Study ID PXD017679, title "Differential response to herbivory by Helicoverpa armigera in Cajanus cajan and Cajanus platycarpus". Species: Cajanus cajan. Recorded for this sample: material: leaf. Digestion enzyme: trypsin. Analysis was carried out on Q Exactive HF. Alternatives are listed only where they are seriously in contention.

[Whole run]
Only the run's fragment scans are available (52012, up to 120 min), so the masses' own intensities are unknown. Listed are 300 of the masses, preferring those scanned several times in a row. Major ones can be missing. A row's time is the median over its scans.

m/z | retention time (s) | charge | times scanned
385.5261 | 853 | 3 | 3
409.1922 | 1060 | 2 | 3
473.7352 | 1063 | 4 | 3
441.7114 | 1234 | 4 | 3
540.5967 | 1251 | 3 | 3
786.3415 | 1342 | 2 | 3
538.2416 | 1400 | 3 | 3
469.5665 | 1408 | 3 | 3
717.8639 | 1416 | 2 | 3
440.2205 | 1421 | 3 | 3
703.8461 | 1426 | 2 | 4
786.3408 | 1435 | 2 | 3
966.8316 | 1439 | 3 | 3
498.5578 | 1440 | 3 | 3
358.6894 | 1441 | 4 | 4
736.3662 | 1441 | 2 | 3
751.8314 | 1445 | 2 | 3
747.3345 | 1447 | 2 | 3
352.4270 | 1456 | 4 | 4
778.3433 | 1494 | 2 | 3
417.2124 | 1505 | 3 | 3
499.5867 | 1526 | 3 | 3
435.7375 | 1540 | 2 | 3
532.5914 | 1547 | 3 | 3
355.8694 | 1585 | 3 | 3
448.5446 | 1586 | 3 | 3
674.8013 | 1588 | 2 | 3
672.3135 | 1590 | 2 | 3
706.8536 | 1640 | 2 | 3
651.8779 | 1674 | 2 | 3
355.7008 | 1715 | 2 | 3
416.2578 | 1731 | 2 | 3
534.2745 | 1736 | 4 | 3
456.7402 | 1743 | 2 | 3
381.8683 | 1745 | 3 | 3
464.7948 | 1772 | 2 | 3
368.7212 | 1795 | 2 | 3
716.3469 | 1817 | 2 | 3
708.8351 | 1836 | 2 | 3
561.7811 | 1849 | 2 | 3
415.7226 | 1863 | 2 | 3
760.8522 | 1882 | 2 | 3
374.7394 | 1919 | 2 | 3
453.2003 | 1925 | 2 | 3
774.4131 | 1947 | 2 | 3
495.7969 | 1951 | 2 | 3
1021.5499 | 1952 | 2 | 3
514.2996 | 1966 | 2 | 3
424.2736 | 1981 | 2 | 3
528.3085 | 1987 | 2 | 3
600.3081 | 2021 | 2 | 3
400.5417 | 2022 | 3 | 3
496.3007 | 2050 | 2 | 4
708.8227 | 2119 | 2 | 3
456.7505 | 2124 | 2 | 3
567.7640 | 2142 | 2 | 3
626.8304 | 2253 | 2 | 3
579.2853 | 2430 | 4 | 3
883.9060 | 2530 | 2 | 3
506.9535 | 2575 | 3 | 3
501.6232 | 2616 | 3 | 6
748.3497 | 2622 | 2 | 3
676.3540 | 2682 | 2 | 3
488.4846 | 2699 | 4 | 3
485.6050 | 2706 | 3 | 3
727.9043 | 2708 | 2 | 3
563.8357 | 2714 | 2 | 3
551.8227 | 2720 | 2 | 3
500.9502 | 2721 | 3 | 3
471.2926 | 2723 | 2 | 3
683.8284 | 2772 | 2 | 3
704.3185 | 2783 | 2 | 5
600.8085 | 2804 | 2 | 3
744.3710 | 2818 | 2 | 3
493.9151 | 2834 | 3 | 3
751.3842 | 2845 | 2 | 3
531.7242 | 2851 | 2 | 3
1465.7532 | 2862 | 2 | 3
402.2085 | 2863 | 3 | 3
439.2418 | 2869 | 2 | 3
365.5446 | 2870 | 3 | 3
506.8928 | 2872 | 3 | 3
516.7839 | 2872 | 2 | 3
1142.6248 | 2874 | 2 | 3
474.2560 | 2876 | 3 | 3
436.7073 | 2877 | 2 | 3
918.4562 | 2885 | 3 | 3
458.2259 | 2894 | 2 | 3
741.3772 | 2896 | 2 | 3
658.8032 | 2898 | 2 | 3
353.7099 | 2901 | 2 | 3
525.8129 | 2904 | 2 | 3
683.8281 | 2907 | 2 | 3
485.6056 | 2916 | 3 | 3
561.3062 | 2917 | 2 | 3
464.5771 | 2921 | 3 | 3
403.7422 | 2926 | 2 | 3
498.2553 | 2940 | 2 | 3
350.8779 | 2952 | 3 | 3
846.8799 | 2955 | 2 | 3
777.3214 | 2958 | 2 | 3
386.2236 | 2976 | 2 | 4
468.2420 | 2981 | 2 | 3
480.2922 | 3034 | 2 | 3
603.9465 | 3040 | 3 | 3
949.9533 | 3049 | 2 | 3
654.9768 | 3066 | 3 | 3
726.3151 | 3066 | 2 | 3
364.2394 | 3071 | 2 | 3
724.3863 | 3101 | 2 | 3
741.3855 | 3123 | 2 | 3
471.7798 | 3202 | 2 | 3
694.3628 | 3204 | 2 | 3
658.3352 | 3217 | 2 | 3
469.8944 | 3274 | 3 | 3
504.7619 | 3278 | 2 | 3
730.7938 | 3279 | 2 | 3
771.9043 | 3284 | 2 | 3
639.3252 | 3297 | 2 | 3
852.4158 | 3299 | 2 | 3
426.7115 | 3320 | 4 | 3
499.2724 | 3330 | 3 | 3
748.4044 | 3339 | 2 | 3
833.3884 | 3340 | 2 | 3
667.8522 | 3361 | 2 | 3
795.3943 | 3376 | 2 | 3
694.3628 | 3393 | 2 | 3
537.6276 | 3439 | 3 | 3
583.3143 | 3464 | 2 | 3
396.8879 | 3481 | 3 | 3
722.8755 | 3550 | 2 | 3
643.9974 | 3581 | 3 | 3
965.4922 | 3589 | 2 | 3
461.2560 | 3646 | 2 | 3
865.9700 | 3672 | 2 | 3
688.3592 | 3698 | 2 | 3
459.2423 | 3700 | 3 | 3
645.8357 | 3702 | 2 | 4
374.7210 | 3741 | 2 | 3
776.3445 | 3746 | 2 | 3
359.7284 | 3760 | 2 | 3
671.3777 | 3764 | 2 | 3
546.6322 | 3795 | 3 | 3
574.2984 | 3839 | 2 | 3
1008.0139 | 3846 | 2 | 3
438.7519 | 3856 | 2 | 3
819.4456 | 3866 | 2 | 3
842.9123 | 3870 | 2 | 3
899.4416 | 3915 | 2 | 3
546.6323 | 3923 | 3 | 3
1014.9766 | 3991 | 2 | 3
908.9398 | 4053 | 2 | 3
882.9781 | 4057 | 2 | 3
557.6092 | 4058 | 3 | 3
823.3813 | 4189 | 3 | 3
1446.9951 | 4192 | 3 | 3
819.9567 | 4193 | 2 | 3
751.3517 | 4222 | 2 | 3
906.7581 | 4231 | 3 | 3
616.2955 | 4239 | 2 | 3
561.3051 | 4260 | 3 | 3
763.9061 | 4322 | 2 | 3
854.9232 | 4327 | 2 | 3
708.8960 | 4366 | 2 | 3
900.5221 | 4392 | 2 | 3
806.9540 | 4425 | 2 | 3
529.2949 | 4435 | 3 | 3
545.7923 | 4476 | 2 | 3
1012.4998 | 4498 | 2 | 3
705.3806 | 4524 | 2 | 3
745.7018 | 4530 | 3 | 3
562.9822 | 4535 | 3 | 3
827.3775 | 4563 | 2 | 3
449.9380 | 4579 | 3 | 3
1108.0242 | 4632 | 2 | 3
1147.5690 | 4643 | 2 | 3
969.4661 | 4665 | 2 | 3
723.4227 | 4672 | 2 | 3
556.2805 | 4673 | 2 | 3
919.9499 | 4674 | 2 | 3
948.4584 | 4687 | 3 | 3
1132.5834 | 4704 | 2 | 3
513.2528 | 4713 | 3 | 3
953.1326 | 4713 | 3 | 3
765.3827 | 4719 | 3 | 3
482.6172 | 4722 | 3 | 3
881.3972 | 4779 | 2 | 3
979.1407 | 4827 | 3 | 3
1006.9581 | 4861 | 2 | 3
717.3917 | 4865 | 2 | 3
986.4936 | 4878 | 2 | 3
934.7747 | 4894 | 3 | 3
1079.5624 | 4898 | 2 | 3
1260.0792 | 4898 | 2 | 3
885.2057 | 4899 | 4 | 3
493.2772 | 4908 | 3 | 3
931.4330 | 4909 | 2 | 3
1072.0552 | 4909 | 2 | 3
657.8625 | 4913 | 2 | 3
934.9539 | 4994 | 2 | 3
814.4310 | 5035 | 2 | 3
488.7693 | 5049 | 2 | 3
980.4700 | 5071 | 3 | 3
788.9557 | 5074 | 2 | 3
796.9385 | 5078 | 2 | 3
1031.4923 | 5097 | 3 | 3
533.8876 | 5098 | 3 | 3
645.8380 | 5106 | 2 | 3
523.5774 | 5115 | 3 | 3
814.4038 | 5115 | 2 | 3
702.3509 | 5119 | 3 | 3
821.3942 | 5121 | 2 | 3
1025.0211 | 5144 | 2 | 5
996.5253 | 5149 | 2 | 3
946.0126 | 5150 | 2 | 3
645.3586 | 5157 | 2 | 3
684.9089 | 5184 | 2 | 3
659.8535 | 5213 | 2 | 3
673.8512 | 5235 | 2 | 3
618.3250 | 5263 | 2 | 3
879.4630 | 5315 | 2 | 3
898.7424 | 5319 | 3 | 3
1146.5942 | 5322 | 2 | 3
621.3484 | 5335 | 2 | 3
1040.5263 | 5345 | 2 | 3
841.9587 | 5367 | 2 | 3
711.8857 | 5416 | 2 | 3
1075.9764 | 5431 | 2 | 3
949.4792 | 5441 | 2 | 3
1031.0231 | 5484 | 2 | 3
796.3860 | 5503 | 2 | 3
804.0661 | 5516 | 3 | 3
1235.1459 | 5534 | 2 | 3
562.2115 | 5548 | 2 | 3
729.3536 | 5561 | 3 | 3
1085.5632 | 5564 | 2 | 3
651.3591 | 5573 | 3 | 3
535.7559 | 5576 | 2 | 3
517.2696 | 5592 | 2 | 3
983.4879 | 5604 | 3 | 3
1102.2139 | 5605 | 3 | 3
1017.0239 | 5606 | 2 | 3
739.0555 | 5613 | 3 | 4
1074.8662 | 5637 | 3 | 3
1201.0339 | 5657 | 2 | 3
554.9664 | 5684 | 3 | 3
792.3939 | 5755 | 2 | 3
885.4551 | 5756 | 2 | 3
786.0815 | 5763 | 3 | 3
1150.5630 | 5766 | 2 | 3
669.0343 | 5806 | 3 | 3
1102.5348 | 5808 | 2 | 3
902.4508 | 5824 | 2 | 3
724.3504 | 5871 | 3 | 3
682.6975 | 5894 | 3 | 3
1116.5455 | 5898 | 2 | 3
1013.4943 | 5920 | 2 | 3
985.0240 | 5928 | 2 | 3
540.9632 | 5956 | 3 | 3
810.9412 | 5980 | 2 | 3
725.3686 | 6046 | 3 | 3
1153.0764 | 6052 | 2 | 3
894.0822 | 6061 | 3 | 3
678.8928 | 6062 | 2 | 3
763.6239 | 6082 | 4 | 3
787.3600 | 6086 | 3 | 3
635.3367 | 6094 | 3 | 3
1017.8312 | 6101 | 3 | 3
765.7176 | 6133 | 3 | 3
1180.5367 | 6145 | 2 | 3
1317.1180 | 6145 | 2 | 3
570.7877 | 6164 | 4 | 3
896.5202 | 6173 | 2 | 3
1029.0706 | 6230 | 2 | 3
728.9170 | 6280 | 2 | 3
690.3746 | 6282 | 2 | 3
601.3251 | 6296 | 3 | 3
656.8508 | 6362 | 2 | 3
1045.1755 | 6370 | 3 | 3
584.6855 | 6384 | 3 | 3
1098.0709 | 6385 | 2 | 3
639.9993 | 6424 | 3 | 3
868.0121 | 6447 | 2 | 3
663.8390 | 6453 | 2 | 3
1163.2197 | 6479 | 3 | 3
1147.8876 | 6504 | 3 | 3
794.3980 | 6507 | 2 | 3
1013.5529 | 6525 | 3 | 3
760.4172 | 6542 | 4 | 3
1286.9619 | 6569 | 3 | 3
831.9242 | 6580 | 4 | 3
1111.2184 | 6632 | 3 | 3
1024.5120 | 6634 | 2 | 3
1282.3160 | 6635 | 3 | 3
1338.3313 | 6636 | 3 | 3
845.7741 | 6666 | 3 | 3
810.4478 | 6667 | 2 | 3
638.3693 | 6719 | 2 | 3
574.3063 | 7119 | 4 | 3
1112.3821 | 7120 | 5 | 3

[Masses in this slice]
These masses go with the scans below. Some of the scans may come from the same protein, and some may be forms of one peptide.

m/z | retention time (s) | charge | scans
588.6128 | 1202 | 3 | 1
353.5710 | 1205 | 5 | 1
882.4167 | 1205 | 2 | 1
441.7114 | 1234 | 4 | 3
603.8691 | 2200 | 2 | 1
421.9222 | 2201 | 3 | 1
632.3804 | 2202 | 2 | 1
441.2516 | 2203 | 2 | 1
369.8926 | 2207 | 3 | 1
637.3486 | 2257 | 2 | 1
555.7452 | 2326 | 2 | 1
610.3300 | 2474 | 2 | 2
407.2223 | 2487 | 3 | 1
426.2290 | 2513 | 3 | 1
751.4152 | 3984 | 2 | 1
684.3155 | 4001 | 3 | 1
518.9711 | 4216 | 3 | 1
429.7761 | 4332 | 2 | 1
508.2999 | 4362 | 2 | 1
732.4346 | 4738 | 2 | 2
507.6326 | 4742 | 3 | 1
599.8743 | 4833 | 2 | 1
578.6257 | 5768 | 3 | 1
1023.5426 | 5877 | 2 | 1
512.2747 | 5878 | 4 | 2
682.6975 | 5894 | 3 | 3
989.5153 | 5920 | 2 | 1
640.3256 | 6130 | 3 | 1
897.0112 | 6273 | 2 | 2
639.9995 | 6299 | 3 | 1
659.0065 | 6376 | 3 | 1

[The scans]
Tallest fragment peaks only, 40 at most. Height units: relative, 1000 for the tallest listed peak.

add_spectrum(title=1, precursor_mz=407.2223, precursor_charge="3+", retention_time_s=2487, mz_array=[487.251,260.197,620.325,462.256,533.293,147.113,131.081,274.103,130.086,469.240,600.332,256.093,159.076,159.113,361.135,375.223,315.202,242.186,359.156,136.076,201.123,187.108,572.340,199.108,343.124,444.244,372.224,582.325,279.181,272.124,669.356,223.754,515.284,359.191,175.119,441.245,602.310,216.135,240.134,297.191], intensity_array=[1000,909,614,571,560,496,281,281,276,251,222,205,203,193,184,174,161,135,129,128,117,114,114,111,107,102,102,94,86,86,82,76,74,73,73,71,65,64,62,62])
Proposed peptides: {"KSVGDLSASDLK": "almost certain"}
From: Phosphoglycerate kinase (KK1_046179, A0A151QRT5)
Marked peaks: 487.251 (b5), 260.197 (y2), 620.325 (y6), 462.256 (y4), 533.293 (y5), 147.113 (y1), 131.081 (SA-28 internal), 274.103 (ASD internal), 130.086 (y1-17), 469.240 (b5-18), 600.332 (b6), 256.093 (ASD-18 internal), 159.076 (SA internal), 159.113 (SV-28 internal), 361.135 (SASD internal), 375.223 (y3), 315.202 (b3), 242.186 (y2-18), 359.156 (SVGD internal), 201.123 (LS internal), 187.108 (SV internal), 572.340 (a6), 199.108 (b2-17), 444.244 (y4-18), 372.224 (b4), 582.325 (b6-18), 272.124 (VGD internal), 669.356 (b7-18), 515.284 (y5-18), 359.191 (LSAS internal), 602.310 (y6-18), 216.135 (b2), 297.191 (b3-18)

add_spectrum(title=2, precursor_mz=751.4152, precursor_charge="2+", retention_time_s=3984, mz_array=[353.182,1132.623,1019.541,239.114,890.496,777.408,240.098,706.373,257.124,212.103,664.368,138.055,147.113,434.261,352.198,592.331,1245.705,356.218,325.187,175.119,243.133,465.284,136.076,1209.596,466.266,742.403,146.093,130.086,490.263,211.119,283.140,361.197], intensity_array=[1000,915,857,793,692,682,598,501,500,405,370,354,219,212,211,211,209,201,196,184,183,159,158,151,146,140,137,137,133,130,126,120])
Proposed peptides: {"QQILELANSASTVK": "almost certain"}
From: IAA-amino acid hydrolase ILR1-like 4 (KK1_038252, A0A151RD10)
Marked peaks: 353.182 (b3-17), 1132.623 (y11), 1019.541 (y10), 239.114 (b2-18), 890.496 (y9), 777.408 (y8), 240.098 (b2-17), 706.373 (y7), 257.124 (b2), 147.113 (y1), 434.261 (y4), 352.198 (b3-18), 592.331 (y6), 1245.705 (y12), 356.218 (ILE internal), 243.133 (LE internal), 465.284 (b4-18), 466.266 (b4-17), 742.403 (prec-18^2), 130.086 (y1-17)

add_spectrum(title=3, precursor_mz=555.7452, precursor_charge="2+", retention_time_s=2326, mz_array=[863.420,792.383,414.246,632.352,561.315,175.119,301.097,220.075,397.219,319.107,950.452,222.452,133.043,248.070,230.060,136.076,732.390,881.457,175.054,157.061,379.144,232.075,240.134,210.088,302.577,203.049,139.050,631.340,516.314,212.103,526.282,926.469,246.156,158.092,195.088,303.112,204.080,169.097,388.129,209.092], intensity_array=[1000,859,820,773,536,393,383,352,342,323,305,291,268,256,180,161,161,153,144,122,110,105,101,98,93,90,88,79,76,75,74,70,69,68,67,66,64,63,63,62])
Proposed peptides: {"C(+57.02)SAC(+57.02)AFPAAR": "almost certain"}
From: Ribosomal protein L37 (KK1_000376, A0A151SHK5)
Marked peaks: 863.420 (y8), 792.383 (y7), 414.246 (y4), 632.352 (y6), 561.315 (y5), 175.119 (y1), 301.097 (b3-18), 220.075 (a2), 397.219 (y4-17), 319.107 (b3), 950.452 (y9), 133.043 (a1), 248.070 (b2), 230.060 (b2-18), 379.144 (C(+57.02)AF internal), 232.075 (AC(+57.02) internal), 240.134 (PAA internal), 246.156 (y2), 158.092 (y1-17), 303.112 (AC(+57.02)A internal), 204.080 (AC(+57.02)-28 internal), 169.097 (PA internal)

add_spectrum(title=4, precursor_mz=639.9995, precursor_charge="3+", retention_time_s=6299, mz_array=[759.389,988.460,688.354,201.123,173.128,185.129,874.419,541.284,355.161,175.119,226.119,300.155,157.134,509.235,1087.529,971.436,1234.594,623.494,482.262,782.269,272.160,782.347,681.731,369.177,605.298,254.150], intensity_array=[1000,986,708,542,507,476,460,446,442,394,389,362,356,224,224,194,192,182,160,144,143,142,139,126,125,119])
Proposed peptides: {"LASLADLFVNDAFGTAHR": "almost certain"}
From: Phosphoglycerate kinase (KK1_046179, A0A151QRT5)
Marked peaks: 759.389 (y7), 988.460 (y9), 688.354 (y6), 201.123 (SL internal), 173.128 (SL-28 internal), 185.129 (b2), 874.419 (y8), 541.284 (y5), 175.119 (y1), 300.155 (LAD internal), 157.134 (a2), 1087.529 (y10), 971.436 (y9-17), 1234.594 (y11), 272.160 (b3), 254.150 (b3-18)

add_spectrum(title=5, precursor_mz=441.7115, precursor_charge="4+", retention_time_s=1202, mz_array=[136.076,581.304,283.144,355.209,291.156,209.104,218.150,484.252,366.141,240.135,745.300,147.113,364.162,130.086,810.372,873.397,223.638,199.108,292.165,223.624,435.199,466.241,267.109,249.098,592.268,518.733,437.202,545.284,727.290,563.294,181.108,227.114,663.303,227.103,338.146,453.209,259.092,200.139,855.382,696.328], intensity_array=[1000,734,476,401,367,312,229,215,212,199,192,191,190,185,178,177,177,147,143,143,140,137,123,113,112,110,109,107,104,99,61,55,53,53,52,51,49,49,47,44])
Proposed peptides: {"FYKEEEKNDPEHAK": "almost certain"}
From: Phosphoglycerate kinase (KK1_046179, A0A151QRT5)
Marked peaks: 136.076 (imm Y), 581.304 (y5), 283.144 (a2), 355.209 (y3), 291.156 (y5^2), 209.104 (HA internal), 218.150 (y2), 484.252 (y4), 147.113 (y1), 364.162 (PEH internal), 130.086 (y1-17), 810.372 (y7), 199.108 (PE-28 internal), 292.165 (YK internal), 435.199 (PEHA internal), 466.241 (y4-18), 267.109 (EH internal), 249.098 (EH-18 internal), 592.268 (b9^2), 563.294 (y5-18), 181.108 (HA-28 internal), 663.303 (y11^2), 227.103 (PE internal), 338.146 (EHA internal), 259.092 (EE internal), 200.139 (y2-18), 696.328 (y6)

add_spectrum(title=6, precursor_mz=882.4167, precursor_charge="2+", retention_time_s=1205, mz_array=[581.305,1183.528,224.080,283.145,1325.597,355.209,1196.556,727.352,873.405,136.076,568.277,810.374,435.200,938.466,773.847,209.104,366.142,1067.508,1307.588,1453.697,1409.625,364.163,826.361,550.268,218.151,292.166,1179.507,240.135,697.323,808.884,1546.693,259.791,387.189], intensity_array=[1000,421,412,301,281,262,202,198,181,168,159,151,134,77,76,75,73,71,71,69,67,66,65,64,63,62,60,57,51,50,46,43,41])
The same neutral mass as scan 5, at another charge and at about the same time. Recurring here: that scan's y2, y3, y5 and y7.
Proposed peptides: {"FYKEEEKNDPEHAK": "almost certain"}
From: Phosphoglycerate kinase (KK1_046179, A0A151QRT5)
Marked peaks: 581.305 (y5), 1183.528 (b9), 283.145 (a2), 1325.597 (y11), 355.209 (y3), 1196.556 (y10), 727.352 (y12^2), 873.405 (prec-18^2), 136.076 (imm Y), 568.277 (b4), 810.374 (y7), 435.200 (PEHA internal), 938.466 (y8), 773.847 (b12^2), 209.104 (HA internal), 1067.508 (y9), 1307.588 (y11-18), 1453.697 (y12), 1409.625 (b11), 364.163 (PEH internal), 826.361 (b6), 550.268 (b4-18), 218.151 (y2), 292.166 (YK internal), 697.323 (b5), 808.884 (y13^2), 1546.693 (b12), 387.189 (KEE internal)

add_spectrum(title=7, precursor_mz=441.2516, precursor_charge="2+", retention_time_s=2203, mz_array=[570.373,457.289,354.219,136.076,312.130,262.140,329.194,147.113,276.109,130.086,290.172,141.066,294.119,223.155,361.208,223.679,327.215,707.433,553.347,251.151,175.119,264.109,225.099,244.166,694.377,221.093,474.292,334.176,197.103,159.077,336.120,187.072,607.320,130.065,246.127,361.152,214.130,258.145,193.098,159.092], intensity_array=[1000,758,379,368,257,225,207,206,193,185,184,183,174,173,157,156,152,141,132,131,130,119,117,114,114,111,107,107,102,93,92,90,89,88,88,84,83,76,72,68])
Proposed peptides: {"SSHLGRPK": "almost certain"}
From: Phosphoglycerate kinase (KK1_046179, A0A151QRT5)
Marked peaks: 570.373 (y5), 457.289 (y4), 354.219 (y6^2), 312.130 (b3), 147.113 (y1), 130.086 (y1-17), 294.119 (b3-18), 223.155 (HL-28 internal), 327.215 (LGR internal), 707.433 (y6), 553.347 (y5-17), 251.151 (HL internal), 225.099 (SH internal), 244.166 (y2), 197.103 (SH-28 internal), 214.130 (GR internal)

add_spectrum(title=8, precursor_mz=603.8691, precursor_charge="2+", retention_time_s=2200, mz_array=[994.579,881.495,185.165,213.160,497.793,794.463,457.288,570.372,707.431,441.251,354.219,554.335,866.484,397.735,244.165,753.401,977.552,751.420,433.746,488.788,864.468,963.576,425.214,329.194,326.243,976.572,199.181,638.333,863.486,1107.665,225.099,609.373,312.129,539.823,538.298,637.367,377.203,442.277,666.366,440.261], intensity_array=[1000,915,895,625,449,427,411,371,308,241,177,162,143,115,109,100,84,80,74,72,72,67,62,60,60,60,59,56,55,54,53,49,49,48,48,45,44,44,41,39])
Against scan 7, the neutral mass is about 325.24 Da heavier. Shared peaks include scan 7's y2, y4, y5, y6 and y6^2. Moved by the same mass: that scan's b3 to 637.367 (b6 here).
Proposed peptides: {"VILSSHLGRPK": "almost certain"}
From: Phosphoglycerate kinase (KK1_046179, A0A151QRT5)
Marked peaks: 994.579 (y9), 881.495 (y8), 185.165 (a2), 213.160 (b2), 497.793 (y9^2), 794.463 (y7), 457.288 (y4), 570.372 (y5), 707.431 (y6), 441.251 (y8^2), 354.219 (y6^2), 554.335 (y10^2), 397.735 (y7^2), 244.165 (y2), 977.552 (y9-17), 488.788 (y9-18^2), 864.468 (y8-17), 963.576 (b9), 425.214 (LSSH internal), 326.243 (b3), 976.572 (y9-18), 863.486 (y8-18), 1107.665 (y10), 225.099 (SH internal), 609.373 (a6), 312.129 (SSH internal), 637.367 (b6), 440.261 (y4-17)

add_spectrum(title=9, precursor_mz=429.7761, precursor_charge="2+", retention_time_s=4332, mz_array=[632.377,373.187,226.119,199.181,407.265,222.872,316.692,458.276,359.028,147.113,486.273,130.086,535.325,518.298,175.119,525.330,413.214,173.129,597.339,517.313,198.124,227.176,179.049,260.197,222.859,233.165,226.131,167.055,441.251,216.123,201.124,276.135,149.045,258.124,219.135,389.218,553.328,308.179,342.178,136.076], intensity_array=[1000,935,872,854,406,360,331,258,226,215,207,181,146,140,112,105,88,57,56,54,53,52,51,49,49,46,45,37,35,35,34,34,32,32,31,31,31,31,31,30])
Proposed peptides: {"LLPQFIK": "about even", "LLPQFLK": "about even"}
The sequence fits with Ile and with Leu.
From: Cytochrome P450 716B2 family (KK1_023900, A0A151TKN3)
Marked peaks for the first candidate: 632.377 (y5), 373.187 (PQF internal), 226.119 (PQ internal), 199.181 (a2), 407.265 (y3), 316.692 (y5^2), 147.113 (y1), 486.273 (LPQF internal), 130.086 (y1-17), 535.325 (y4), 518.298 (y4-17), 517.313 (y4-18), 198.124 (PQ-28 internal), 227.176 (b2), 260.197 (y2), 276.135 (QF internal), 389.218 (QFI internal), 308.179 (y5-17^2)

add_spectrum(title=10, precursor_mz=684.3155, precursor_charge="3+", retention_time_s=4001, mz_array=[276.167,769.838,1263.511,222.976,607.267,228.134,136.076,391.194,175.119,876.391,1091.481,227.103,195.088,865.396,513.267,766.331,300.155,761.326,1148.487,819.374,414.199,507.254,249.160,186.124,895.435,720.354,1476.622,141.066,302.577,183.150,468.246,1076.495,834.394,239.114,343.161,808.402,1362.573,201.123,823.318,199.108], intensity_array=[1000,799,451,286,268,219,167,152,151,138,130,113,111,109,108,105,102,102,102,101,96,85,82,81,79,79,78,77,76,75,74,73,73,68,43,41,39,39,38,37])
Proposed peptides: {"ADLNVPLDDNQNITDDTR, carrying a sodium ion in place of a proton (+21.982 Da) at an undetermined site": "highly likely"}
From: Phosphoglycerate kinase (KK1_046179, A0A151QRT5)
Marked peaks: 276.167 (y2), 769.838 (y13^2), 607.267 (y5), 228.134 (LN internal), 391.194 (y3), 175.119 (y1), 876.391 (y15^2), 513.267 (b5), 300.155 (b3), 761.326 (y13-17^2), 819.374 (y14^2), 414.199 (b4), 720.354 (y6), 1076.495 (y9), 834.394 (y7), 343.161 (DLN internal)

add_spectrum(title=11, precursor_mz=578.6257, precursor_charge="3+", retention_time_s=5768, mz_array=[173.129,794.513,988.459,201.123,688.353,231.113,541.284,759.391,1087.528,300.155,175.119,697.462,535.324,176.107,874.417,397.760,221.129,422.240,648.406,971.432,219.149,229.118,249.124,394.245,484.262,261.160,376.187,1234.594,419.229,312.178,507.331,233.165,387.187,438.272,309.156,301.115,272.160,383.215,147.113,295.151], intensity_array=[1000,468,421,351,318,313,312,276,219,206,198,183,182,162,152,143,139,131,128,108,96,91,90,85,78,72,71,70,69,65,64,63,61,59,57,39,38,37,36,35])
Relative to scan 4, this peptide measures about 184.12 Da lighter. Recurring here: scan 4's y1, y5, y6, y7, y8, y9, y10 and y11.
Proposed peptides: {"SLADLFVNDAFGTAHR": "almost certain"}
From: Phosphoglycerate kinase (KK1_046179, A0A151QRT5)
Marked peaks: 173.129 (a2), 988.459 (y9), 201.123 (b2), 688.353 (y6), 541.284 (y5), 759.391 (y7), 1087.528 (y10), 300.155 (LAD internal), 175.119 (y1), 874.417 (y8), 971.432 (y9-17), 229.118 (DL internal), 484.262 (y4), 261.160 (LF internal), 376.187 (DLF internal), 1234.594 (y11), 312.178 (y2), 233.165 (LF-28 internal), 387.187 (b4), 301.115 (NDA internal), 272.160 (b3), 383.215 (y3), 295.151 (y2-17)

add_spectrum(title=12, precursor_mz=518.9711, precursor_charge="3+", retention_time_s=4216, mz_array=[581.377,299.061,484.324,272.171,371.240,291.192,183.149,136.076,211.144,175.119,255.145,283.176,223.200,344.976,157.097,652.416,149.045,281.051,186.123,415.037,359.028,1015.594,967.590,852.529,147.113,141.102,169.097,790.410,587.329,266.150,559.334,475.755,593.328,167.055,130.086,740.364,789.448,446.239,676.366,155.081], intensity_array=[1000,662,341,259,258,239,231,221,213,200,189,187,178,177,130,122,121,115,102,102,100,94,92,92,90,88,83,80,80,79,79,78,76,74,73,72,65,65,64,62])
Proposed peptides: {"GVTPK(+57.02)YSLAPLVPR": "more likely than not"}
From: Phosphoglycerate kinase (KK1_046179, A0A151QRT5), if the peptide is right
Marked peaks: 581.377 (y5), 484.324 (y4), 272.171 (y2), 371.240 (y3), 291.192 (y5^2), 183.149 (PL-28 internal), 136.076 (imm Y), 211.144 (PL internal), 175.119 (y1), 255.145 (y2-17), 283.176 (PK(+57.02) internal), 157.097 (b2), 652.416 (y6), 186.123 (y3^2), 1015.594 (y9), 852.529 (y8), 141.102 (AP-28 internal), 169.097 (AP internal), 790.410 (b7), 446.239 (PK(+57.02)Y internal)

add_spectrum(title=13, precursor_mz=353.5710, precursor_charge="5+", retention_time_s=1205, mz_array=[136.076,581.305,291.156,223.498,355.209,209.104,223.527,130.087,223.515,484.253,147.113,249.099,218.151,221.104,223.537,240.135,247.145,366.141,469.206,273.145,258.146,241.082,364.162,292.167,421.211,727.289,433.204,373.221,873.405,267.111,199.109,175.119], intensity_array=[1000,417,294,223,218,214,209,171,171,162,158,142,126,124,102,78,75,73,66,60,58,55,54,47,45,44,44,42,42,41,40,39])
Same neutral mass as scan 6, at another charge and at about the same time. Shared peaks include scan 6's y2, y3 and y5.
Proposed peptides: {"FYKEEEKNDPEHAK": "highly likely"}
From: Phosphoglycerate kinase (KK1_046179, A0A151QRT5)
Marked peaks: 136.076 (imm Y), 581.305 (y5), 291.156 (y5^2), 355.209 (y3), 209.104 (HA internal), 130.087 (y1-17), 484.253 (y4), 147.113 (y1), 249.099 (EH-18 internal), 218.151 (y2), 240.135 (KE-18 internal), 258.146 (KE internal), 364.162 (PEH internal), 292.167 (YK internal), 421.211 (YKE internal), 267.111 (EH internal)

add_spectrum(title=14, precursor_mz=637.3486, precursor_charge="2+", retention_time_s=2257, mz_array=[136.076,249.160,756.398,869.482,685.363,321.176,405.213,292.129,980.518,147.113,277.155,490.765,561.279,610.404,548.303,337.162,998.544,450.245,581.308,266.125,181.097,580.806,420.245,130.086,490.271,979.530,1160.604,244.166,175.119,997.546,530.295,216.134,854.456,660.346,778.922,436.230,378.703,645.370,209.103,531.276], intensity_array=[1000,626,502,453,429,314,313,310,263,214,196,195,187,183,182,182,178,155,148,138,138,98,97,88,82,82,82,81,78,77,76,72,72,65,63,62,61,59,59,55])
Proposed peptides: {"IYQLAHQVSSK": "almost certain"}
From: IAA-amino acid hydrolase ILR1-like 4 (KK1_038252, A0A151RD10)
Marked peaks: 136.076 (imm Y), 249.160 (a2), 756.398 (y7), 869.482 (y8), 685.363 (y6), 321.176 (y3), 405.213 (b3), 292.129 (YQ internal), 980.518 (y9-17), 147.113 (y1), 277.155 (b2), 490.765 (y9-17^2), 548.303 (y5), 337.162 (AHQ internal), 450.245 (QLAH internal), 266.125 (HQ internal), 580.806 (y10^2), 420.245 (y4), 130.086 (y1-17), 490.271 (y9-18^2), 979.530 (y9-18), 1160.604 (y10), 997.546 (y9), 530.295 (y5-18), 216.134 (y2-18), 854.456 (b7), 436.230 (AHQV internal), 378.703 (y7^2), 209.103 (AH internal), 531.276 (y5-17)

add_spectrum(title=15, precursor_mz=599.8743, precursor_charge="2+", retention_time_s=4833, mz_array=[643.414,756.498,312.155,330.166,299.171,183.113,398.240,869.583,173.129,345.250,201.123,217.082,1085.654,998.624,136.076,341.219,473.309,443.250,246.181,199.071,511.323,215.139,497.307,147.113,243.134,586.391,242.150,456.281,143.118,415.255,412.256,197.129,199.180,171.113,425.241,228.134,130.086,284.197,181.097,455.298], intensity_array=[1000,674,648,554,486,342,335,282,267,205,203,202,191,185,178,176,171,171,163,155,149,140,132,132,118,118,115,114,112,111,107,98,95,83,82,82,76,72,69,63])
Proposed peptides: {"LSELIGIQVVK": "almost certain"}
From: Phosphoglycerate kinase (KK1_046179, A0A151QRT5)
Marked peaks: 643.414 (y6), 756.498 (y7), 312.155 (b3-18), 330.166 (b3), 299.171 (GIQ internal), 183.113 (b2-18), 398.240 (GIQV internal), 869.583 (y8), 173.129 (a2), 345.250 (y3), 201.123 (b2), 217.082 (SE internal), 1085.654 (y10), 998.624 (y9), 341.219 (IQV internal), 473.309 (y4), 443.250 (b4), 246.181 (y2), 199.071 (SE-18 internal), 215.139 (EL-28 internal), 147.113 (y1), 243.134 (EL internal), 586.391 (y5), 242.150 (IQ internal), 456.281 (y4-17), 143.118 (IG-28 internal), 415.255 (a4), 412.256 (IGIQ internal), 171.113 (IG internal), 425.241 (b4-18), 228.134 (QV internal), 130.086 (y1-17), 284.197 (LIG internal), 455.298 (y4-18)

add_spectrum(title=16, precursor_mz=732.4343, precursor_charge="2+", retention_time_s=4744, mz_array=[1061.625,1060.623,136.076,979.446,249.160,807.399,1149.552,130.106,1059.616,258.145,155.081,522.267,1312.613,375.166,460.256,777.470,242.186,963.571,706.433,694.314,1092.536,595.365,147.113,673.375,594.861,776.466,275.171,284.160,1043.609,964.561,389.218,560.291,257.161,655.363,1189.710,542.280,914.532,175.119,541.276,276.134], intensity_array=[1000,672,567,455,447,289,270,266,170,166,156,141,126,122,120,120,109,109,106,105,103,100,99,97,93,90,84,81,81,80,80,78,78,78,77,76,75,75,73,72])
Proposed peptides: {"YLKPSVAGFLLQK": "highly likely"}
From: Phosphoglycerate kinase (KK1_046179, A0A151QRT5)
Marked peaks: 136.076 (imm Y), 249.160 (a2), 1059.616 (y10), 258.145 (y2-17), 147.113 (y1), 776.466 (y7), 275.171 (y2), 284.160 (PSV internal), 389.218 (AGFL internal), 257.161 (y2-18), 1189.710 (b11), 276.134 (AGF internal)

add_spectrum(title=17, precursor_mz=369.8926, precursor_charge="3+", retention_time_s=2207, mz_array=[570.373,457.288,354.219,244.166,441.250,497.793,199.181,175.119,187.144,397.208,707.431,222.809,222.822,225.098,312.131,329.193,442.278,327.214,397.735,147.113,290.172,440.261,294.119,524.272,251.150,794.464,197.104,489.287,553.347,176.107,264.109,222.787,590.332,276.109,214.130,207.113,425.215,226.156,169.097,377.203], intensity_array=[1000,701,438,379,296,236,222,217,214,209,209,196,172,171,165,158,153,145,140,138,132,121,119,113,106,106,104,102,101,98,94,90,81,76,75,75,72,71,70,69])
Against scan 8, the neutral mass is about 99.07 Da lighter. Recurring here: that scan's y4, y5, y6, y6^2, y7, y7^2, y8^2 and y9^2.
Proposed peptides: {"ILSSHLGRPK": "almost certain"}
From: Phosphoglycerate kinase (KK1_046179, A0A151QRT5)
Marked peaks: 570.373 (y5), 457.288 (y4), 354.219 (y6^2), 244.166 (y2), 441.250 (y8^2), 497.793 (y9^2), 199.181 (a2), 707.431 (y6), 225.098 (SH internal), 312.131 (SSH internal), 327.214 (LGR internal), 397.735 (y7^2), 147.113 (y1), 440.261 (y4-17), 294.119 (SSH-18 internal), 251.150 (HL internal), 794.464 (y7), 197.104 (SH-28 internal), 553.347 (y5-17), 214.130 (GR internal), 425.215 (LSSH internal), 226.156 (y2-18)

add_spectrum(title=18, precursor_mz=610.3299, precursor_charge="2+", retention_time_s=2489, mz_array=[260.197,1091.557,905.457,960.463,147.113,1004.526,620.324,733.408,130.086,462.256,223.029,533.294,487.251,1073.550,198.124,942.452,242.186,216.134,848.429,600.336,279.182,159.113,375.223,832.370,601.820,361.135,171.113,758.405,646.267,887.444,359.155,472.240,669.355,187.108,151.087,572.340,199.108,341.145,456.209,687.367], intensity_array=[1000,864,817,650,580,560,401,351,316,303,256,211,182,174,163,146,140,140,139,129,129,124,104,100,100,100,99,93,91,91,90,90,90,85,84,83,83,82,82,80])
Same neutral mass as scan 1, at another charge and at about the same time. Recurring here: scan 1's b5, b6, y1, y2, y3, y4, y5 and y6.
Proposed peptides: {"KSVGDLSASDLK": "almost certain"}
From: Phosphoglycerate kinase (KK1_046179, A0A151QRT5)
Marked peaks: 260.197 (y2), 1091.557 (y11), 905.457 (y9), 960.463 (b10), 147.113 (y1), 1004.526 (y10), 620.324 (y6), 733.408 (y7), 130.086 (y1-17), 462.256 (y4), 533.294 (y5), 487.251 (b5), 1073.550 (b11), 198.124 (b2-18), 942.452 (b10-18), 242.186 (y2-18), 216.134 (b2), 848.429 (y8), 600.336 (b6), 159.113 (SV-28 internal), 375.223 (y3), 601.820 (prec-17^2), 361.135 (SASD internal), 758.405 (b8), 887.444 (y9-18), 359.155 (SVGD internal), 669.355 (b7-18), 187.108 (SV internal), 572.340 (a6), 199.108 (b2-17), 687.367 (b7)

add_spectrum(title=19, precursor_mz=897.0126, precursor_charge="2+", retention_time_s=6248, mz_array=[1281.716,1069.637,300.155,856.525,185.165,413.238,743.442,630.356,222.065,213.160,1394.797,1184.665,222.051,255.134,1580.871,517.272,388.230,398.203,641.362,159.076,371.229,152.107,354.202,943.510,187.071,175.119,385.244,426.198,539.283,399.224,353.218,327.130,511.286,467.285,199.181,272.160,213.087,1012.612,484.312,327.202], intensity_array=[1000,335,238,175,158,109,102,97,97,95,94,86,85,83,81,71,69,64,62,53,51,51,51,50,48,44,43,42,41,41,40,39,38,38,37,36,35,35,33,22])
Proposed peptides: {"LVDALPDGGVLLLENVR": "almost certain"}
From: Phosphoglycerate kinase (KK1_046179, A0A151QRT5)
Marked peaks: 1281.716 (y12), 1069.637 (y10), 300.155 (DAL internal), 856.525 (y7), 185.165 (a2), 743.442 (y6), 630.356 (y5), 213.160 (b2), 1394.797 (y13), 1184.665 (y11), 1580.871 (y15), 517.272 (y4), 388.230 (y3), 641.362 (y12^2), 159.076 (DA-28 internal), 371.229 (a4), 187.071 (DA internal), 175.119 (y1), 426.198 (PDGGV internal), 539.283 (PDGGVL internal), 399.224 (b4), 327.130 (PDGG internal), 213.087 (PD internal), 1012.612 (y9), 327.202 (GGVL internal)

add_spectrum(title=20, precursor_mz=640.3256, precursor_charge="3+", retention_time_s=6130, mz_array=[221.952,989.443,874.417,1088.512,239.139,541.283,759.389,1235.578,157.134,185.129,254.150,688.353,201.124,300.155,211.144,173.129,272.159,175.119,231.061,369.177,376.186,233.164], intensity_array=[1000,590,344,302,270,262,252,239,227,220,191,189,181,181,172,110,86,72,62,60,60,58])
Against scan 4, the neutral mass is about 0.98 Da heavier. Shared peaks include scan 4's b2, b3, y1, y5, y6, y7 and y8. Shifted by that mass: scan 4's y9 to 989.443, y10 to 1088.512, y11 to 1235.578.
Proposed peptides: {"LASLADLFVN(+0.98)DAFGTAHR": "almost certain"}
From: Phosphoglycerate kinase (KK1_046179, A0A151QRT5)
Marked peaks: 989.443 (y9), 874.417 (y8), 1088.512 (y10), 541.283 (y5), 759.389 (y7), 1235.578 (y11), 157.134 (a2), 185.129 (b2), 254.150 (b3-18), 688.353 (y6), 201.124 (SL internal), 300.155 (LAD internal), 173.129 (SL-28 internal), 272.159 (b3), 175.119 (y1), 231.061 (N(+0.98)D internal), 376.186 (DLF internal)

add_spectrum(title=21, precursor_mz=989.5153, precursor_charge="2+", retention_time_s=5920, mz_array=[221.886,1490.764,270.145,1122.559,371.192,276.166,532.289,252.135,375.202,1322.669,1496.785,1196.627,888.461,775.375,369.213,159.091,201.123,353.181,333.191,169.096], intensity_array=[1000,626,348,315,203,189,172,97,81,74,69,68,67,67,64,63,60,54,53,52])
Proposed peptides: {"VSTVTPASISFLQDAGAWK": "highly likely"}
From: Ubiquinone biosynthesis monooxygenase COQ6 (KK1_025533, A0A151SCU6)
Marked peaks: 1490.764 (y14), 270.145 (b3-18), 1122.559 (y10), 532.289 (y5), 1322.669 (y12), 888.461 (y8), 775.375 (y7), 369.213 (b4-18), 159.091 (imm W), 201.123 (TV internal), 333.191 (y2), 169.096 (b2-18)

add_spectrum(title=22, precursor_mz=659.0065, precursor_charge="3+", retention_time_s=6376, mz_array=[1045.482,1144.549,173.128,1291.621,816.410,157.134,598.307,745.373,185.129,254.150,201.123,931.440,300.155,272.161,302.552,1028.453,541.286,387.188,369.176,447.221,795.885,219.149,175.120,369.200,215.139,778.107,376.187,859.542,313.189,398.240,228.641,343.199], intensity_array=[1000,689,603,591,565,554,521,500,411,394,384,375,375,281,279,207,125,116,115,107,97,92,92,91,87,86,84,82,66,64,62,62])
Relative to scan 4, the neutral mass is about 57.02 Da heavier. Recurring here: that scan's b2, b3 and y1. Shifted by that mass: scan 4's y5 to 598.307, y6 to 745.373, y7 to 816.410, y8 to 931.440, y9 to 1045.482.
Proposed peptides: {"LASLADLFVNDAFGTAH(+57.02)R": "highly likely"}
From: Phosphoglycerate kinase (KK1_046179, A0A151QRT5)
Marked peaks: 1045.482 (y9), 1144.549 (y10), 173.128 (SL-28 internal), 1291.621 (y11), 816.410 (y7), 157.134 (a2), 598.307 (y5), 745.373 (y6), 185.129 (b2), 254.150 (b3-18), 201.123 (SL internal), 931.440 (y8), 300.155 (LAD internal), 272.161 (b3), 1028.453 (y9-17), 541.286 (y4), 387.188 (SLAD internal), 447.221 (ADLF internal), 795.885 (y14^2), 175.120 (y1), 369.200 (y2), 376.187 (DLF internal), 343.199 (ASLA internal)

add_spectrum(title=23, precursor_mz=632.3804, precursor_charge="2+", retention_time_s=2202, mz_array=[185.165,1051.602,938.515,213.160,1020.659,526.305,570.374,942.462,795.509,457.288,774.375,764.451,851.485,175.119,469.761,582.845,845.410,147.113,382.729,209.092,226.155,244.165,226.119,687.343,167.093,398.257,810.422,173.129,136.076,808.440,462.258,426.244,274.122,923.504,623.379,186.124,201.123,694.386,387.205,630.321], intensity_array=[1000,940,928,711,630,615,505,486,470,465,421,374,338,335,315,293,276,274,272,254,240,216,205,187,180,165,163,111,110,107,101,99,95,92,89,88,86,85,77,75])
Compared with scan 8, this peptide measures about 57.02 Da heavier. The peaks in common include that scan's b2, y2, y4 and y5. Shifted by that mass, divided by the ion's charge: scan 8's b6 to 694.386, y6 to 764.451, y6^2 to 382.729, y7 to 851.485, y7^2 to 426.244.
Proposed peptides: {"VILSSH(+57.02)LGRPK": "highly likely"}
From: Phosphoglycerate kinase (KK1_046179, A0A151QRT5)
Marked peaks: 185.165 (a2), 1051.602 (y9), 938.515 (y8), 213.160 (b2), 526.305 (y9^2), 570.374 (y5), 457.288 (y4), 764.451 (y6), 851.485 (y7), 469.761 (y8^2), 582.845 (y10^2), 147.113 (y1), 382.729 (y6^2), 226.155 (y2-18), 244.165 (y2), 173.129 (LS-28 internal), 426.244 (y7^2), 623.379 (prec-18^2), 201.123 (LS internal), 694.386 (b6)

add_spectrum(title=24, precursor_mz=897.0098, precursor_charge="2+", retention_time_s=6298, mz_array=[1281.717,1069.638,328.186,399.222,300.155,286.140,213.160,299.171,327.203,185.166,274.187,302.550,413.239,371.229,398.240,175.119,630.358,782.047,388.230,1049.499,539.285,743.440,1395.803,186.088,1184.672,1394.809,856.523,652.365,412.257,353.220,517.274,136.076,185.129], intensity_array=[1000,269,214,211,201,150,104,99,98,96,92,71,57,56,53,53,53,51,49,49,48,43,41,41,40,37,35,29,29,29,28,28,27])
The same precursor as scan 19. The peaks in common include that scan's y4, y5, y6, y7, y10, y11, y12 and y13.
Proposed peptides: {"LVDALPDGGVLLLENVR": "almost certain"}
From: Phosphoglycerate kinase (KK1_046179, A0A151QRT5)
Marked peaks: 1281.717 (y12), 1069.638 (y10), 328.186 (b3), 399.222 (b4), 300.155 (DAL internal), 286.140 (VDA internal), 213.160 (b2), 327.203 (GGVL internal), 185.166 (a2), 274.187 (y2), 371.229 (a4), 175.119 (y1), 630.358 (y5), 388.230 (y3), 539.285 (PDGGVL internal), 743.440 (y6), 1395.803 (y13+i), 1184.672 (y11), 1394.809 (y13), 856.523 (y7), 517.274 (y4), 185.129 (AL internal)

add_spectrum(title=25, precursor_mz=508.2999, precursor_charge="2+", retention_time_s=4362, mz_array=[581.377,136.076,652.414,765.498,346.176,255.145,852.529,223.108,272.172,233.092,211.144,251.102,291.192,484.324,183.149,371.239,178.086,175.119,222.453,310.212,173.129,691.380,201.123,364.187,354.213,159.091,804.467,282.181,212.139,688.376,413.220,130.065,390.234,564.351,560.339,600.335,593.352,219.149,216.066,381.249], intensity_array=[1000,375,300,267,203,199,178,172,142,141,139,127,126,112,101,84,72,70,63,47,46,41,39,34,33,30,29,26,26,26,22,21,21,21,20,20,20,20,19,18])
Proposed peptides: {"YSLAPLVPR": "almost certain"}
From: Phosphoglycerate kinase (KK1_046179, A0A151QRT5)
Marked peaks: 581.377 (y5), 136.076 (imm Y), 652.414 (y6), 765.498 (y7), 346.176 (b3-18), 255.145 (y2-17), 852.529 (y8), 223.108 (a2), 272.172 (y2), 233.092 (b2-18), 211.144 (PL internal), 251.102 (b2), 291.192 (y5^2), 484.324 (y4), 183.149 (PL-28 internal), 371.239 (y3), 175.119 (y1), 310.212 (PLV internal), 173.129 (SL-28 internal), 201.123 (SL internal), 364.187 (b3), 354.213 (y3-17), 282.181 (LAP internal), 564.351 (y5-17), 381.249 (APLV internal)

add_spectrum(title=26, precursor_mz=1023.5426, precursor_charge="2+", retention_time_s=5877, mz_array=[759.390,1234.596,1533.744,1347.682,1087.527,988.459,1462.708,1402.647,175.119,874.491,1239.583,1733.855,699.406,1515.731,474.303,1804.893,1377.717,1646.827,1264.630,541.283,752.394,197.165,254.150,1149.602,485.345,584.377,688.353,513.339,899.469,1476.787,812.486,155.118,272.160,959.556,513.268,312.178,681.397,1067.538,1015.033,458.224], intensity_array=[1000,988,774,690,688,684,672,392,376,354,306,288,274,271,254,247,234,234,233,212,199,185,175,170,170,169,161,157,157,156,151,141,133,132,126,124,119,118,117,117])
Relative to scan 4, the neutral mass is about 128.09 Da heavier. Shared peaks include that scan's y1, y5, y6, y7, y9, y10 and y11.
Proposed peptides: {"KLASLADLFVNDAFGTAHR": "almost certain"}
From: Phosphoglycerate kinase (KK1_046179, A0A151QRT5)
Marked peaks: 759.390 (y7), 1234.596 (y11), 1533.744 (y14), 1347.682 (y12), 1087.527 (y10), 988.459 (y9), 1462.708 (y13), 175.119 (y1), 1733.855 (y16), 699.406 (b7), 1515.731 (y14-18), 1804.893 (y17), 1646.827 (y15), 541.283 (y5), 254.150 (LAS-18 internal), 485.345 (a5), 584.377 (b6), 688.353 (y6), 513.339 (b5), 812.486 (b8), 272.160 (LAS internal), 959.556 (b9), 312.178 (y2), 681.397 (b7-18), 1015.033 (prec-17^2)

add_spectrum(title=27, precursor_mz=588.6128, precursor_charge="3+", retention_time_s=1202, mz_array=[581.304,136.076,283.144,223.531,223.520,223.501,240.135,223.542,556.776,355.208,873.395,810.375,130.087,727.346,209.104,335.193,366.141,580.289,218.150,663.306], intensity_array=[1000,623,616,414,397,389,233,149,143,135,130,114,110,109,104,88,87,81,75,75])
Same neutral mass as scan 5, in a different charge state and at about the same time. Recurring here: that scan's y2, y3, y5, y7 and y11^2.
Proposed peptides: {"FYKEEEKNDPEHAK": "highly likely"}
From: Phosphoglycerate kinase (KK1_046179, A0A151QRT5)
Marked peaks: 581.304 (y5), 136.076 (imm Y), 283.144 (a2), 355.208 (y3), 810.375 (y7), 130.087 (y1-17), 727.346 (y12^2), 209.104 (HA internal), 218.150 (y2), 663.306 (y11^2)

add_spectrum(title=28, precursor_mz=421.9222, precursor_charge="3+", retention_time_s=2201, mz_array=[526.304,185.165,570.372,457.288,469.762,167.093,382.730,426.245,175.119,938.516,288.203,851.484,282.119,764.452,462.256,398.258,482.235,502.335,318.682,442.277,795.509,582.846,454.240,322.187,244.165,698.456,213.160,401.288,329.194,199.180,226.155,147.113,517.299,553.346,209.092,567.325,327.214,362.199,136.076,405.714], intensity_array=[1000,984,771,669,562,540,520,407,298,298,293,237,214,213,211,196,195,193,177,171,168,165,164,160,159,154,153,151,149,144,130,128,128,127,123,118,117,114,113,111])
Same neutral mass as scan 23, in a different charge state and at about the same time. The peaks in common include that scan's y6, y6^2, y7, y7^2, y8, y8^2, y9^2 and y10^2.
Proposed peptides: {"VILSSH(+57.02)LGRPK": "highly likely"}
From: Phosphoglycerate kinase (KK1_046179, A0A151QRT5)
Marked peaks: 526.304 (y9^2), 185.165 (a2), 570.372 (y5), 457.288 (y4), 469.762 (y8^2), 382.730 (y6^2), 426.245 (y7^2), 938.516 (y8), 851.484 (y7), 282.119 (SH(+57.02) internal), 764.452 (y6), 482.235 (LSSH(+57.02) internal), 582.846 (y10^2), 244.165 (y2), 213.160 (b2), 226.155 (y2-18), 147.113 (y1), 517.299 (y9-18^2), 553.346 (y5-17), 327.214 (LGR internal)

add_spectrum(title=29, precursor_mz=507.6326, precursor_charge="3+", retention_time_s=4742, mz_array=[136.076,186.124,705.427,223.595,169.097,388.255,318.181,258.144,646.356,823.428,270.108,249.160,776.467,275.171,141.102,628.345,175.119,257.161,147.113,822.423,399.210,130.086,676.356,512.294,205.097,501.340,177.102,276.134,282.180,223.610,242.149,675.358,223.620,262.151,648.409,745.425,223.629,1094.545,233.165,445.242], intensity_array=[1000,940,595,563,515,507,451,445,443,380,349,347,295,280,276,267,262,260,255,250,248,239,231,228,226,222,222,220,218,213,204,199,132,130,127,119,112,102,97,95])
Relative to scan 16, this peptide measures about 57.02 Da heavier. Recurring here: that scan's y1, y2 and y7.
Proposed peptides: {"YLK(+57.02)PSVAGFLLQK": "more likely than not"}
From: Phosphoglycerate kinase (KK1_046179, A0A151QRT5), if the peptide is right
Marked peaks: 136.076 (imm Y), 705.427 (y6), 388.255 (y3), 318.181 (GFL internal), 258.144 (y2-17), 646.356 (b5), 249.160 (a2), 776.467 (y7), 275.171 (y2), 628.345 (b5-18), 257.161 (y2-18), 147.113 (y1), 130.086 (y1-17), 205.097 (GF internal), 501.340 (y4), 177.102 (GF-28 internal), 276.134 (AGF internal), 242.149 (LQ internal), 648.409 (y5), 745.425 (b6), 445.242 (b3-17)

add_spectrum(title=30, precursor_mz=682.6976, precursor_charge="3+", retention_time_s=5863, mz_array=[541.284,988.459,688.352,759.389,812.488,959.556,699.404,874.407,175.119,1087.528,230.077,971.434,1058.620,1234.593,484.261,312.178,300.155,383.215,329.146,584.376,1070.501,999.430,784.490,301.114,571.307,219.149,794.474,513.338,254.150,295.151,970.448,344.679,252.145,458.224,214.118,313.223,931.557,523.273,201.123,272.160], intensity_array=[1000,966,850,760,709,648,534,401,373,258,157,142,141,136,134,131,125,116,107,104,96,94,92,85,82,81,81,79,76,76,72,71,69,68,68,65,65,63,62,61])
Same neutral mass as scan 26, at another charge and at about the same time. Recurring here: that scan's y1, y2, y5, y6, y7, y9, y10 and y11.
Proposed peptides: {"KLASLADLFVNDAFGTAHR": "almost certain"}
From: Phosphoglycerate kinase (KK1_046179, A0A151QRT5)
Marked peaks: 541.284 (y5), 988.459 (y9), 688.352 (y6), 759.389 (y7), 812.488 (b8), 959.556 (b9), 699.404 (b7), 175.119 (y1), 1087.528 (y10), 230.077 (ND internal), 971.434 (y9-17), 1058.620 (b10), 1234.593 (y11), 484.261 (y4), 312.178 (y2), 300.155 (LAD internal), 383.215 (y3), 329.146 (VND internal), 584.376 (b6), 1070.501 (y10-17), 784.490 (a8), 301.114 (NDA internal), 794.474 (b8-18), 513.338 (b5), 254.150 (LAS-18 internal), 295.151 (y2-17), 970.448 (y9-18), 344.679 (y6^2), 214.118 (VN internal), 313.223 (b3), 931.557 (a9), 523.273 (y5-18), 201.123 (SL internal), 272.160 (LAS internal)

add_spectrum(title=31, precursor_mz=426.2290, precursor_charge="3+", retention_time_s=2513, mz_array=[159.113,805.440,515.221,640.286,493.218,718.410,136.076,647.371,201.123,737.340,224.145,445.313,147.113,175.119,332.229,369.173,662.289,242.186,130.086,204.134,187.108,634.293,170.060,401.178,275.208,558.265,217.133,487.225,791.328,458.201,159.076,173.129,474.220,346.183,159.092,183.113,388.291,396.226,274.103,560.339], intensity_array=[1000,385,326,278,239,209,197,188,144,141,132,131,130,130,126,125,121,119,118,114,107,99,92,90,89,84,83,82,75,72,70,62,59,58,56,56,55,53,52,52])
Proposed peptides: {"SVGDLSASDLKGK": "almost certain"}
From: Phosphoglycerate kinase (KK1_046179, A0A151QRT5)
Marked peaks: 159.113 (a2), 805.440 (y8), 718.410 (y7), 647.371 (y6), 201.123 (LS internal), 445.313 (y4), 147.113 (y1), 332.229 (y3), 242.186 (LK internal), 130.086 (y1-17), 204.134 (y2), 187.108 (b2), 159.076 (SA internal), 173.129 (LS-28 internal), 183.113 (LS-18 internal), 274.103 (ASD internal), 560.339 (y5)

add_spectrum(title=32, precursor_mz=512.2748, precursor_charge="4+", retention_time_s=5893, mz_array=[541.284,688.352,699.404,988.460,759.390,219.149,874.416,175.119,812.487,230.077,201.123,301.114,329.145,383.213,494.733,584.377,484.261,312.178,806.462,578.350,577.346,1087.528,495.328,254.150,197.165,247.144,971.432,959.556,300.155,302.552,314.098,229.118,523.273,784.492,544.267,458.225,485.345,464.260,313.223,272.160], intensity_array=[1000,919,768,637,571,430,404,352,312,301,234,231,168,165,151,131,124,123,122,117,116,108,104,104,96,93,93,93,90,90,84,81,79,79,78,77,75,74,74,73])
Same neutral mass as scan 26, at another charge and at about the same time. Shared peaks include that scan's b9, y1, y2, y5, y6, y7, y9 and y10.
Proposed peptides: {"KLASLADLFVNDAFGTAHR": "almost certain"}
From: Phosphoglycerate kinase (KK1_046179, A0A151QRT5)
Marked peaks: 541.284 (y5), 688.352 (y6), 699.404 (b7), 988.460 (y9), 759.390 (y7), 219.149 (FV-28 internal), 874.416 (y8), 175.119 (y1), 812.487 (b8), 230.077 (ND internal), 201.123 (SL internal), 301.114 (NDA internal), 329.145 (VND internal), 383.213 (y3), 494.733 (y9^2), 584.377 (b6), 484.261 (y4), 312.178 (y2), 1087.528 (y10), 495.328 (b5-18), 254.150 (LAS-18 internal), 247.144 (FV internal), 971.432 (y9-17), 959.556 (b9), 300.155 (LAD internal), 229.118 (DL internal), 523.273 (y5-18), 784.492 (a8), 544.267 (y10^2), 313.223 (b3), 272.160 (LAS internal)

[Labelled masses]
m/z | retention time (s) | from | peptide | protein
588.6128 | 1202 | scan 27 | FYKEEEKNDPEHAK | Phosphoglycerate kinase (A0A151QRT5)
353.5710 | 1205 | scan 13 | FYKEEEKNDPEHAK | Phosphoglycerate kinase (A0A151QRT5)
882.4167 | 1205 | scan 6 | FYKEEEKNDPEHAK | Phosphoglycerate kinase (A0A151QRT5)
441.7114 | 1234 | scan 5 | FYKEEEKNDPEHAK | Phosphoglycerate kinase (A0A151QRT5)
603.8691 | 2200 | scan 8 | VILSSHLGRPK | Phosphoglycerate kinase (A0A151QRT5)
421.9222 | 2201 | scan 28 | VILSSH(+57.02)LGRPK | Phosphoglycerate kinase (A0A151QRT5)
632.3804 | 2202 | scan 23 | VILSSH(+57.02)LGRPK | Phosphoglycerate kinase (A0A151QRT5)
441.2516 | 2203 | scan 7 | SSHLGRPK | Phosphoglycerate kinase (A0A151QRT5)
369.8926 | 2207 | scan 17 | ILSSHLGRPK | Phosphoglycerate kinase (A0A151QRT5)
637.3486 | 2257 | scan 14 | IYQLAHQVSSK | IAA-amino acid hydrolase ILR1-like 4 (A0A151RD10)
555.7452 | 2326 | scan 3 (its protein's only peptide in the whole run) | C(+57.02)SAC(+57.02)AFPAAR | Ribosomal protein L37 (A0A151SHK5) (rests on one peptide)
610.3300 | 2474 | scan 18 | KSVGDLSASDLK | Phosphoglycerate kinase (A0A151QRT5)
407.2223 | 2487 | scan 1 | KSVGDLSASDLK | Phosphoglycerate kinase (A0A151QRT5)
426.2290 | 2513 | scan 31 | SVGDLSASDLKGK | Phosphoglycerate kinase (A0A151QRT5)
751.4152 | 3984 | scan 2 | QQILELANSASTVK | IAA-amino acid hydrolase ILR1-like 4 (A0A151RD10)
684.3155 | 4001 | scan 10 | ADLNVPLDDNQNITDDTR and a sodium ion in place of a proton (+21.982 Da), position not fixed by the fragments | Phosphoglycerate kinase (A0A151QRT5)
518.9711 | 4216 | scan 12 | GVTPK(+57.02)YSLAPLVPR (uncertain) | Phosphoglycerate kinase (A0A151QRT5), if the peptide is right
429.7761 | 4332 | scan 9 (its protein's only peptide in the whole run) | LLPQFIK (I or L uncertain) | Cytochrome P450 716B2 family (A0A151TKN3) (rests on one peptide)
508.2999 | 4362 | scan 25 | YSLAPLVPR | Phosphoglycerate kinase (A0A151QRT5)
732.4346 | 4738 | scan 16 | YLKPSVAGFLLQK | Phosphoglycerate kinase (A0A151QRT5)
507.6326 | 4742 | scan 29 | YLK(+57.02)PSVAGFLLQK (uncertain) | Phosphoglycerate kinase (A0A151QRT5), if the peptide is right
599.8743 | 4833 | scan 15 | LSELIGIQVVK | Phosphoglycerate kinase (A0A151QRT5)
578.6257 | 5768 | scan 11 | SLADLFVNDAFGTAHR | Phosphoglycerate kinase (A0A151QRT5)
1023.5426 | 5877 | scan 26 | KLASLADLFVNDAFGTAHR | Phosphoglycerate kinase (A0A151QRT5)
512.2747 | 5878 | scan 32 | KLASLADLFVNDAFGTAHR | Phosphoglycerate kinase (A0A151QRT5)
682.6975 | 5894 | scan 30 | KLASLADLFVNDAFGTAHR | Phosphoglycerate kinase (A0A151QRT5)
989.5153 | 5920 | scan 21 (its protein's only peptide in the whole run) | VSTVTPASISFLQDAGAWK | Ubiquinone biosynthesis monooxygenase COQ6 (A0A151SCU6) (rests on one peptide)
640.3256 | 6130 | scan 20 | LASLADLFVN(+0.98)DAFGTAHR | Phosphoglycerate kinase (A0A151QRT5)
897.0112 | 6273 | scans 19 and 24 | LVDALPDGGVLLLENVR | Phosphoglycerate kinase (A0A151QRT5)
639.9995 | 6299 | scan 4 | LASLADLFVNDAFGTAHR | Phosphoglycerate kinase (A0A151QRT5)
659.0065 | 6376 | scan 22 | LASLADLFVNDAFGTAH(+57.02)R | Phosphoglycerate kinase (A0A151QRT5)

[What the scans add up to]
- Scans 1, 4, 5, 6, 7, 8, 10, 11, 13, 15, 16, 17, 18, 19, 20, 22, 23, 24, 25, 26, 27, 28, 30, 31 and 32: 14 peptides of Phosphoglycerate kinase (KK1_046179, A0A151QRT5). These scans cover residues 83-96, 102-119, 137-147, 153-172, 184-233 and 244-256 of its 484 residues. Scans 12 and 29 may belong here too.
- Scans 2 and 14: 2 peptides of IAA-amino acid hydrolase ILR1-like 4 (KK1_038252, A0A151RD10). These scans cover residues 41-54 and 348-358 of its 440 residues.